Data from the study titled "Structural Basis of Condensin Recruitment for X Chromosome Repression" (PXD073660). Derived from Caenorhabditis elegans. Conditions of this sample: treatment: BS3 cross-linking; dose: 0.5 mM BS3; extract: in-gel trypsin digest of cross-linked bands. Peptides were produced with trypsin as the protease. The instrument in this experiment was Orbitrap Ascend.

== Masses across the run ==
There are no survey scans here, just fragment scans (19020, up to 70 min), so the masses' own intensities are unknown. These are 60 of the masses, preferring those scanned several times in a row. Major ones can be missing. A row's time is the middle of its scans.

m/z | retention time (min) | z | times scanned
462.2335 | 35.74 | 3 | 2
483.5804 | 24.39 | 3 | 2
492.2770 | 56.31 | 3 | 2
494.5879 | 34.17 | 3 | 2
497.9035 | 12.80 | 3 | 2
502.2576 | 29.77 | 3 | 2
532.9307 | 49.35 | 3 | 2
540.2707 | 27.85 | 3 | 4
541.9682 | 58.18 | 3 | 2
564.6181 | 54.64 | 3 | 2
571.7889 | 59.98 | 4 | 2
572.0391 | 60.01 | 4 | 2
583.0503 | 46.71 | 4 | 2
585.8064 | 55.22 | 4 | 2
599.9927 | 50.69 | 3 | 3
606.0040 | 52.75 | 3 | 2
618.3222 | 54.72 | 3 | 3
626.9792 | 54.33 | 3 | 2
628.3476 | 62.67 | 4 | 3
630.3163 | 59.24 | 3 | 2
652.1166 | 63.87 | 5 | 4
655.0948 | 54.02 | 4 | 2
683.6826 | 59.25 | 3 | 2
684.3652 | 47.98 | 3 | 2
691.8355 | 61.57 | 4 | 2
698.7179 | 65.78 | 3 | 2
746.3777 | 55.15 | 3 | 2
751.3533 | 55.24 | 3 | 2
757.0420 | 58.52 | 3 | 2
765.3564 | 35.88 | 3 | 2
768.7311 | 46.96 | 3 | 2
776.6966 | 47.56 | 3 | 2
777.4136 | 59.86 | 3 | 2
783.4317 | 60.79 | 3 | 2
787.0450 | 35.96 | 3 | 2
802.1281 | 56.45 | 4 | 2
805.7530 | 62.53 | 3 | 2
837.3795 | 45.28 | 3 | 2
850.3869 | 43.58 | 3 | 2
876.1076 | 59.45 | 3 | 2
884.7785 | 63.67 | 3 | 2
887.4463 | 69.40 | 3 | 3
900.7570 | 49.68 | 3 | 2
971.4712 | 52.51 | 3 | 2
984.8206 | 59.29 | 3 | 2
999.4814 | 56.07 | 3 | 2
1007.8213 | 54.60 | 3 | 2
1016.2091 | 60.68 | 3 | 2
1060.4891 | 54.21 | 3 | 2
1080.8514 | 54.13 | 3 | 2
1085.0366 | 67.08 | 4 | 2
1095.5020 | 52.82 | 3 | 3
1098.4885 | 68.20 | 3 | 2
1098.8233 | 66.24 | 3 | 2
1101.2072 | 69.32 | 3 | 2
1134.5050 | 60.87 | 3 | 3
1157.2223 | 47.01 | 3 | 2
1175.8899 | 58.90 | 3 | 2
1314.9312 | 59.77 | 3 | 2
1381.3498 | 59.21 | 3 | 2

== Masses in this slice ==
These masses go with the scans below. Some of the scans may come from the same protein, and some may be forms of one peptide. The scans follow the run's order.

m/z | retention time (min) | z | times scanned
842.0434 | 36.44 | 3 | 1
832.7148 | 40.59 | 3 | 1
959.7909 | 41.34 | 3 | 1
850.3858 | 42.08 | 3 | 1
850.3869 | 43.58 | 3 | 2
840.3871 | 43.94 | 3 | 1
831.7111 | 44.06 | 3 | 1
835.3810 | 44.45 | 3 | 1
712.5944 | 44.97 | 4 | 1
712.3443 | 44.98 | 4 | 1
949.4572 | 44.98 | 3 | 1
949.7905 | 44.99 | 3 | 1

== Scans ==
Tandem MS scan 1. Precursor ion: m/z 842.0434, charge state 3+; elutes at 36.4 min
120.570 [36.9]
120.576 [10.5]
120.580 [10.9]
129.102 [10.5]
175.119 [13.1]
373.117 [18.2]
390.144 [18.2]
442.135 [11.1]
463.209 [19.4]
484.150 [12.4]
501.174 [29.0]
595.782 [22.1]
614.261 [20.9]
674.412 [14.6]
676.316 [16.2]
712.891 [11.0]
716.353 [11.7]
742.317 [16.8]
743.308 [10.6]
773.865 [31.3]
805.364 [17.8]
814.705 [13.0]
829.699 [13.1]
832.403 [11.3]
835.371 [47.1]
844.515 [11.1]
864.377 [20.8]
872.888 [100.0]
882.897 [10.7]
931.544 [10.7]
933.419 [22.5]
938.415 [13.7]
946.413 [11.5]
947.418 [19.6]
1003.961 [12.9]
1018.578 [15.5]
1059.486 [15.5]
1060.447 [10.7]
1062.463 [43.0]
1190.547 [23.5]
Top hit: QNM[Oxidation]QLEW[Dioxidation]DQLKEQENVC[Carbamidomethyl]QR, probability 90%
Ion assignments: 175.12: y1, 373.12: b3-NH3, 390.14: b3, 463.21: y3, 501.17: b4-NH3, 595.78: y9(2+), 614.26: b5-NH3, 676.32: y5, 716.35: y11(2+), 742.32: b6-H2O, 743.31: b6-NH3, 773.87: y12(2+), 805.36: y6, 882.90: y13(2+), 933.42: y7, 938.42: y14-H2O(2+), 947.42: y14(2+), 1003.96: y15(2+), 1059.49: y16-NH3(2+), 1062.46: y8, 1190.55: y9

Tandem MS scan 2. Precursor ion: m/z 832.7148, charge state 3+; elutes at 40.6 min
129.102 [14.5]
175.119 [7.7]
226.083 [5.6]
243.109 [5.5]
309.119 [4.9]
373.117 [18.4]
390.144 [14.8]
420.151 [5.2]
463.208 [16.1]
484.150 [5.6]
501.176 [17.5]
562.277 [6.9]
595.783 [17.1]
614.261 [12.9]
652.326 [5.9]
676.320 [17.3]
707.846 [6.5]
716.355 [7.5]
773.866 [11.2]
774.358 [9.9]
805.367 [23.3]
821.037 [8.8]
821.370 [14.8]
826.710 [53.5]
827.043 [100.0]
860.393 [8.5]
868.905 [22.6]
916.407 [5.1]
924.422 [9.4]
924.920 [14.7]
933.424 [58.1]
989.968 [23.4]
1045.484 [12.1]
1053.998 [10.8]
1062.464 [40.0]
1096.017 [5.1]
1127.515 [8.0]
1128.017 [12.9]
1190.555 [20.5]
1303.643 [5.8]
Compared with scan 1, this peptide measures about 27.99 Da lighter. Shared peaks include scan 1's y5, y6, y7, y8, y9, y9(2+), y11(2+) and y12(2+). Shifted by that mass, divided by the ion's charge: that scan's y13(2+) to 868.91, y15(2+) to 989.97.
Top hit: QNM[Oxidation]QLEW[Trp->Kynurenin]DQLKEQENVC[Carbamidomethyl]QR, probability 90%
Ion assignments: 175.12: y1, 226.08: b2-NH3, 243.11: b2, 373.12: b3-NH3, 390.14: b3, 463.21: y3, 501.18: b4-NH3, 562.28: y4, 595.78: y9(2+), 614.26: b5-NH3, 652.33: y10(2+), 676.32: y5, 707.85: y11-NH3(2+), 716.36: y11(2+), 773.87: y12(2+), 805.37: y6, 826.71: p-H2O(3+), 827.04: p-NH3(3+), 860.39: y13-NH3(2+), 868.91: y13(2+), 924.42: y14-H2O(2+), 924.92: y14-NH3(2+), 933.42: y7, 989.97: y15(2+), 1045.48: y16-NH3(2+), 1054.00: y16(2+), 1062.46: y8, 1127.52: y17(2+), 1128.02: y17(2+) 13C, 1190.56: y9, 1303.64: y10

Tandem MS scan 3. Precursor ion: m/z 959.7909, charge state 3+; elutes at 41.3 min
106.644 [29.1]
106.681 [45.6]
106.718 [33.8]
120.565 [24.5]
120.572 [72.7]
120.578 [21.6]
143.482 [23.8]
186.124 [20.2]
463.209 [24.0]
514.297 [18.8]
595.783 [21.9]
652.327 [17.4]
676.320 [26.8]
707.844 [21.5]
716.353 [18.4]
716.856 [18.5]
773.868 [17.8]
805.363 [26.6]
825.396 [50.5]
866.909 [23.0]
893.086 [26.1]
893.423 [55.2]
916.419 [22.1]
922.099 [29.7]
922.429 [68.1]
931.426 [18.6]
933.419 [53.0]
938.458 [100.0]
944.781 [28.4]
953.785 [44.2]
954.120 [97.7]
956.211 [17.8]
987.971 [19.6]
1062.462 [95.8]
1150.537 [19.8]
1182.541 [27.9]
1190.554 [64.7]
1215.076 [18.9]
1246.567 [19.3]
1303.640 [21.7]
Top hit: [Carbamidomethyl]-ISKQNM[Oxidation]QLEWDQLKEQENVC[Carbamidomethyl]QR, probability 50%; alternatively ISK[Carbamidomethyl]QNM[Oxidation]QLEWDQLKEQENVC[Carbamidomethyl]QR, probability 25%; alternatively something else, probability 25%
Same sequence; the site is what is uncertain.
Ion assignments (first sequence): 463.21: y3, 514.30: b4, 595.78: y9(2+), 652.33: y10(2+), 676.32: y5, 707.84: y11-NH3(2+), 716.35: y11(2+), 716.86: y11(2+) 13C, 773.87: y12(2+), 805.36: y6, 866.91: y13(2+), 922.43: y14-H2O(2+), 931.43: y14(2+), 933.42: y7, 938.46: p-CH4SO(3+), 953.79: p-H2O(3+), 954.12: p-NH3(3+), 987.97: y15(2+), 1062.46: y8, 1150.54: y18-CH4SO(2+), 1182.54: y18(2+), 1190.55: y9, 1246.57: y19(2+), 1303.64: y10

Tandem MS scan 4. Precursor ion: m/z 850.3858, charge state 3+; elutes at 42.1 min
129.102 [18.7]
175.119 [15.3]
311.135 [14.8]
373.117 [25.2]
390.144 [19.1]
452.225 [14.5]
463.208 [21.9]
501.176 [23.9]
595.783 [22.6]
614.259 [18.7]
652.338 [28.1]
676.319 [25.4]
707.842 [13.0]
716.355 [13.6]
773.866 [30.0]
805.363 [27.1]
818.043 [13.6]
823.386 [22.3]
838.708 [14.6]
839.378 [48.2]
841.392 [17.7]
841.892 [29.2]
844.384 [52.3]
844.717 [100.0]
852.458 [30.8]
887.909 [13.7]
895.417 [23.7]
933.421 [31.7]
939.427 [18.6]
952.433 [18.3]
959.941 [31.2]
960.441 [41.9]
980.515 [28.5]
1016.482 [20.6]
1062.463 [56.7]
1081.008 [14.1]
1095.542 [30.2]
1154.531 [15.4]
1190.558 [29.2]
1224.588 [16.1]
Top hit: QNM[Oxidation]QLEWD[Carbamidomethyl]QLKEQENVC[Carbamidomethyl]QR, probability 45%; alternatively QNM[Oxidation]QLE[Carbamidomethyl]WDQLKEQENVC[Carbamidomethyl]QR, probability 20%; alternatively something else, probability 35%
Same sequence; the site is what is uncertain.
Ion assignments (first sequence): 175.12: y1, 373.12: b3-NH3, 390.14: b3, 463.21: y3, 501.18: b4-NH3, 595.78: y9(2+), 614.26: b5-NH3, 676.32: y5, 707.84: y11-NH3(2+), 716.36: y11(2+), 805.36: y6, 844.38: p-H2O(3+), 844.72: p-NH3(3+), 895.42: y13(2+), 933.42: y7, 959.94: y14(2+), 960.44: y14(2+) 13C, 1016.48: y15(2+), 1062.46: y8, 1190.56: y9

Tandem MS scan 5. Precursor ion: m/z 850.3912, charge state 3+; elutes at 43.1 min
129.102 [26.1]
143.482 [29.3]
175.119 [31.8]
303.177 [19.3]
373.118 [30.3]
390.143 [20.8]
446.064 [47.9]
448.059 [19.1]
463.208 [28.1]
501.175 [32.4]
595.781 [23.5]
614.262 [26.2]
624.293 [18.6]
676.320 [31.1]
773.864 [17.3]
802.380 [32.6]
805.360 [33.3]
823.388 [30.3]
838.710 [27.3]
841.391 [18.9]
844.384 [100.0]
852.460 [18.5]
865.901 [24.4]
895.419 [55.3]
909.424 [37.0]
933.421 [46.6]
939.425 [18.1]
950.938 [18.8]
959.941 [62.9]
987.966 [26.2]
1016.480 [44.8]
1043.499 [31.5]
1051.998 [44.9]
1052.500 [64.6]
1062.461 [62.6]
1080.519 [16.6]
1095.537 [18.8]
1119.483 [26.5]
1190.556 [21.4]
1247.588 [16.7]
Top hit: no peptide assigned

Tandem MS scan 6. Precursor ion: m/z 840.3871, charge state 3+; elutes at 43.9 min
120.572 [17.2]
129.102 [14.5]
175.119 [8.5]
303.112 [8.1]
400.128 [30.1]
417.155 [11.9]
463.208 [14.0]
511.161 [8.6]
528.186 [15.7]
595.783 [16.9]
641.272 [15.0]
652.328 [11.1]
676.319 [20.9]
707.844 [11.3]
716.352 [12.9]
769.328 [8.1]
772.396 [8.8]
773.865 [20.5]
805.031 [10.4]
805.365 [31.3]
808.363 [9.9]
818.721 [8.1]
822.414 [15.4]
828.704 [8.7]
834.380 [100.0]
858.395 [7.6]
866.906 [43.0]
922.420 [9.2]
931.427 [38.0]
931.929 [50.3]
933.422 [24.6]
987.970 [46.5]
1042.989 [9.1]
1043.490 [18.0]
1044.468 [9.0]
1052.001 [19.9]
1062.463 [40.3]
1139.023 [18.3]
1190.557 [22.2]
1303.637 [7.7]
Top hit: unassigned

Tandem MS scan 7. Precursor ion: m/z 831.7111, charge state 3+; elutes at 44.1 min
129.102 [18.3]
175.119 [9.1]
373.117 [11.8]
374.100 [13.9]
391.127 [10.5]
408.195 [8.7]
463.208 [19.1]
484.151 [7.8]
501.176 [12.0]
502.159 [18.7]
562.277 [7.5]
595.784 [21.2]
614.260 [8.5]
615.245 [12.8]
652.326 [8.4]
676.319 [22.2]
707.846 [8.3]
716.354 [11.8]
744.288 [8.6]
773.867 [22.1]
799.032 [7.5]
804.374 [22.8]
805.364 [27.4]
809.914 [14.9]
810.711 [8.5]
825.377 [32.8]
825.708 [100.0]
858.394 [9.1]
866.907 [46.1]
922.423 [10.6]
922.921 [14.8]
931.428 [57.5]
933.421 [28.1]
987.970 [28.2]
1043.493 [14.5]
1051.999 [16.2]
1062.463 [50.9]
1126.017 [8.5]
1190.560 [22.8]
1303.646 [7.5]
Compared with scan 2, the neutral mass is about 3.01 Da lighter. Recurring here: scan 2's y7, y8, y9, y9(2+), y10, y10(2+), y11(2+) and y12(2+).
Top hit: QN[Deamidated]M[Oxidation]QLEWDQLKEQENVC[Carbamidomethyl]QR, probability 95%
Ion assignments: 175.12: y1, 373.12: b3-H2O, 374.10: b3-NH3, 391.13: b3, 463.21: y3, 501.18: b4-H2O, 502.16: b4-NH3, 562.28: y4, 595.78: y9(2+), 614.26: b5-H2O, 615.25: b5-NH3, 652.33: y10(2+), 676.32: y5, 707.85: y11-NH3(2+), 716.35: y11(2+), 744.29: b6-NH3, 773.87: y12(2+), 805.36: y6, 825.71: p-H2O(3+), 858.39: y13-NH3(2+), 866.91: y13(2+), 922.42: y14-H2O(2+), 922.92: y14-NH3(2+), 931.43: y14(2+), 933.42: y7, 987.97: y15(2+), 1043.49: y16-NH3(2+), 1052.00: y16(2+), 1062.46: y8, 1190.56: y9, 1303.65: y10

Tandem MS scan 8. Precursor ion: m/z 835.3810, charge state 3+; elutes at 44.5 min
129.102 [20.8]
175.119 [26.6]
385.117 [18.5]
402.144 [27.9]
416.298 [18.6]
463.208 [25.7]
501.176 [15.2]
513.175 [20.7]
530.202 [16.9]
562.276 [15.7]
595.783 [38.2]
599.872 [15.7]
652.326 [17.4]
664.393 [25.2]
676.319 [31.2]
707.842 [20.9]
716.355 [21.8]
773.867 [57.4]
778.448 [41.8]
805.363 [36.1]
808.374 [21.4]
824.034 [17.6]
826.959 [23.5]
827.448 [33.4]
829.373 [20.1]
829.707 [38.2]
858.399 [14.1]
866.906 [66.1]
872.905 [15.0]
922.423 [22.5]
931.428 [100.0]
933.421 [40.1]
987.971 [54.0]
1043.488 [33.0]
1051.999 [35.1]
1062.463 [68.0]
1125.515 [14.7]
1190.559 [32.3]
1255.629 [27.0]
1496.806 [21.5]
Relative to scan 2, the neutral mass is about 8.00 Da heavier. Recurring here: scan 2's y6, y7, y8, y9, y9(2+), y10(2+), y11(2+) and y12(2+).
Top hit: [Formyl]-QNMQLEWDQLKEQENVC[Carbamidomethyl]QR, probability 55%; alternatively something else, probability 45%
Ion assignments: 175.12: y1, 385.12: b3-NH3, 402.14: b3, 463.21: y3, 513.18: b4-NH3, 530.20: b4, 562.28: y4, 595.78: y9(2+), 652.33: y10(2+), 676.32: y5, 707.84: y11-NH3(2+), 716.36: y11(2+), 773.87: y12(2+), 805.36: y6, 829.37: p-H2O(3+), 829.71: p-NH3(3+), 858.40: y13-NH3(2+), 866.91: y13(2+), 922.42: y14-H2O(2+), 931.43: y14(2+), 933.42: y7, 987.97: y15(2+), 1043.49: y16-NH3(2+), 1052.00: y16(2+), 1062.46: y8, 1190.56: y9

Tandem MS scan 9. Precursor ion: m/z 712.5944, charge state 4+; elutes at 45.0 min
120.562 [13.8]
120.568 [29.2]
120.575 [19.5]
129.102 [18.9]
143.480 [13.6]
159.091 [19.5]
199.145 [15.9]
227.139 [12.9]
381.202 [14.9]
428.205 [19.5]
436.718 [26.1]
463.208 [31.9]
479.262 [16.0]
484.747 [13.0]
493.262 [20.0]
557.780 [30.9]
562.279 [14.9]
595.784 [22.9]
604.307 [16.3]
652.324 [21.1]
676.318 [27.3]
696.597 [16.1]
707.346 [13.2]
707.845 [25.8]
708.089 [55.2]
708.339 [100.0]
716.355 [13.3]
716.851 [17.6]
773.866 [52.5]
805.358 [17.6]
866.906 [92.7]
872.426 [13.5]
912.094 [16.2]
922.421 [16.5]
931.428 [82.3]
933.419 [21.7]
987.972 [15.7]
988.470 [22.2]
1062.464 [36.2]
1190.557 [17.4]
Against scan 1, the neutral mass is about 323.24 Da heavier. Shared peaks include scan 1's y5, y6, y7, y8, y9, y9(2+), y11(2+) and y12(2+).
Top hit: ISK[Carbamyl]QNMQLEWDQLKEQENVC[Carbamidomethyl]QR, probability 75%; alternatively [Carbamyl]-ISKQNMQLEWDQLKEQENVC[Carbamidomethyl]QR, probability 10%; alternatively something else, probability 15%
Same sequence; the site is what is uncertain.
Ion assignments (first sequence): 159.09: imm(W), 428.21: b7-H2O(2+), 463.21: y3, 484.75: b8-H2O(2+), 562.28: y4, 595.78: y9(2+), 652.32: y10(2+), 676.32: y5, 707.35: y11-H2O(2+), 707.85: y11-NH3(2+), 708.09: p-H2O(4+), 708.34: p-NH3(4+), 716.36: y11(2+), 716.85: y11(2+) 13C, 773.87: y12(2+), 805.36: y6, 866.91: y13(2+), 912.09: y21(3+), 922.42: y14-H2O(2+), 931.43: y14(2+), 933.42: y7, 987.97: y15(2+), 988.47: y15(2+) 13C, 1062.46: y8, 1190.56: y9

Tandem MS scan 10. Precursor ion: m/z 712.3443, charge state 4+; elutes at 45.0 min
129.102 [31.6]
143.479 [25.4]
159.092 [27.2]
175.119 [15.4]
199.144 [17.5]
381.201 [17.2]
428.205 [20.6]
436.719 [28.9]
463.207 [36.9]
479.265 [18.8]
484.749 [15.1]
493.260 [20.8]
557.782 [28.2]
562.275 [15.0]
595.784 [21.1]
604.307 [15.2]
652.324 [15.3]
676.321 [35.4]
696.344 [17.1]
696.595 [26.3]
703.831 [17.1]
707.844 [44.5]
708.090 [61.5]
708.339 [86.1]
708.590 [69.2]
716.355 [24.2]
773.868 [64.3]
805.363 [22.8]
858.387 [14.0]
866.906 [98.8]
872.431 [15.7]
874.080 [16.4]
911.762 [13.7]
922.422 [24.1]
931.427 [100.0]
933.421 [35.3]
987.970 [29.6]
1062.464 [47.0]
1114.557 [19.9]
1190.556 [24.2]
Top hit: no reliable match

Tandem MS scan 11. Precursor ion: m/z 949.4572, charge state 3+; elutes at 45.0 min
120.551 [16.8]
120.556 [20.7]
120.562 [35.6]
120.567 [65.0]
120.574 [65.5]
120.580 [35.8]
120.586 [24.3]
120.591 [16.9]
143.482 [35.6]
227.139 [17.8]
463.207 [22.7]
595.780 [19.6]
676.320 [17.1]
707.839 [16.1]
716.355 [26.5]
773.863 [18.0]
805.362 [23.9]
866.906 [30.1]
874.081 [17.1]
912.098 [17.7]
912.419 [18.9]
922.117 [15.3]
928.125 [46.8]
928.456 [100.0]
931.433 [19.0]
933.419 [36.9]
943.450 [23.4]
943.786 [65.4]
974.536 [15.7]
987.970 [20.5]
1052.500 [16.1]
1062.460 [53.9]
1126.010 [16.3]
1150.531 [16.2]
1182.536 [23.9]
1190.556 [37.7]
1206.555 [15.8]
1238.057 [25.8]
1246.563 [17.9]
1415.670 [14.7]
Against scan 1, the neutral mass is about 322.24 Da heavier. Shared peaks include that scan's y5, y6, y7, y8, y9, y9(2+), y11(2+) and y12(2+).
Top hit: [Delta:H(2)C(2)]-ISKQNM[Oxidation]QLEWDQLKEQENVC[Carbamidomethyl]QR, probability 70%; alternatively something else, probability 30%
Ion assignments: 227.14: b2, 463.21: y3, 595.78: y9(2+), 676.32: y5, 707.84: y11-NH3(2+), 716.36: y11(2+), 773.86: y12(2+), 805.36: y6, 866.91: y13(2+), 874.08: y20(3+), 928.13: p-CH4SO(3+), 928.46: p-CH4SO(3+) 13C, 931.43: y14(2+), 933.42: y7, 943.45: p-H2O(3+), 943.79: p-NH3(3+), 987.97: y15(2+), 1062.46: y8, 1150.53: y18-CH4SO(2+), 1182.54: y18(2+), 1190.56: y9, 1238.06: y19-NH3(2+), 1246.56: y19(2+), 1415.67: b11

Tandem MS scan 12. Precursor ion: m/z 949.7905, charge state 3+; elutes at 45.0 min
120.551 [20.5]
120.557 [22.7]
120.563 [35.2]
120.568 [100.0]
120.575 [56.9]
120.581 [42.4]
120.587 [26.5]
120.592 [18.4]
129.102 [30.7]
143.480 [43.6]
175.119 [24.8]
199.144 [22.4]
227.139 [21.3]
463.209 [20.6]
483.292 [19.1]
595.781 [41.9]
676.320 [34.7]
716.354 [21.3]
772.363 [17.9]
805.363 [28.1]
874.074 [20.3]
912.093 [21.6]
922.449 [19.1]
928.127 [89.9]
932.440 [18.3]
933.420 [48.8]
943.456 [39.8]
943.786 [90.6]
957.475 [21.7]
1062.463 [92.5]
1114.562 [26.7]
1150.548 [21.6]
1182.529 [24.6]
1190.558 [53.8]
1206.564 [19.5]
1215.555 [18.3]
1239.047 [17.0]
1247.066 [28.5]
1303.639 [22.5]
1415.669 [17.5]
Top hit: [Carbamyl]-ISKQNMQLEWDQLKEQENVC[Carbamidomethyl]QR, probability 15%; alternatively ISK[Carbamyl]QNMQLEWDQLKEQENVC[Carbamidomethyl]QR, probability 15%; alternatively something else, probability 70%
Same sequence; the site is what is uncertain.
Ion assignments (first sequence): 129.10: a1, 175.12: y1, 463.21: y3, 595.78: y9(2+), 676.32: y5, 716.35: y11(2+), 805.36: y6, 933.42: y7, 943.79: p-H2O(3+), 1062.46: y8, 1190.56: y9, 1303.64: y10

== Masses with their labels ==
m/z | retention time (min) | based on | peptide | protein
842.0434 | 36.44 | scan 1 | QNM[Oxidation]QLEW[Dioxidation]DQLKEQENVC[Carbamidomethyl]QR | dpy-27
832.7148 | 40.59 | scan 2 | QNM[Oxidation]QLEW[Trp->Kynurenin]DQLKEQENVC[Carbamidomethyl]QR | dpy-27
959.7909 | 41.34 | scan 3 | [Carbamidomethyl]-ISKQNM[Oxidation]QLEWDQLKEQENVC[Carbamidomethyl]QR (only a guess) | dpy-27, if the peptide is right
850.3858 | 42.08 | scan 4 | QNM[Oxidation]QLEWD[Carbamidomethyl]QLKEQENVC[Carbamidomethyl]QR (only a guess) | dpy-27, if the peptide is right
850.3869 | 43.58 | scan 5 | unknown | -
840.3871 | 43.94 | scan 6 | unknown | -
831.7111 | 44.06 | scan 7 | QN[Deamidated]M[Oxidation]QLEWDQLKEQENVC[Carbamidomethyl]QR | dpy-27
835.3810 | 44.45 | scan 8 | [Formyl]-QNMQLEWDQLKEQENVC[Carbamidomethyl]QR (uncertain) | dpy-27, if the peptide is right
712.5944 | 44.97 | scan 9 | ISK[Carbamyl]QNMQLEWDQLKEQENVC[Carbamidomethyl]QR (site uncertain) | dpy-27
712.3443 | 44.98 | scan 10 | unknown | -
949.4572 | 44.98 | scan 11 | [Delta:H(2)C(2)]-ISKQNM[Oxidation]QLEWDQLKEQENVC[Carbamidomethyl]QR (uncertain) | dpy-27, if the peptide is right
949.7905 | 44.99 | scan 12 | [Carbamyl]-ISKQNMQLEWDQLKEQENVC[Carbamidomethyl]QR (only a guess) | dpy-27, if the peptide is right

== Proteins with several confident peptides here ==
- Scans 1, 2, 7 and 9: 2 peptides of Chromosome condensation protein dpy-27 (dpy-27, P48996). These scans cover residues 446-467 of its 1469 residues. Scans 3, 4, 8, 11 and 12 may belong here too.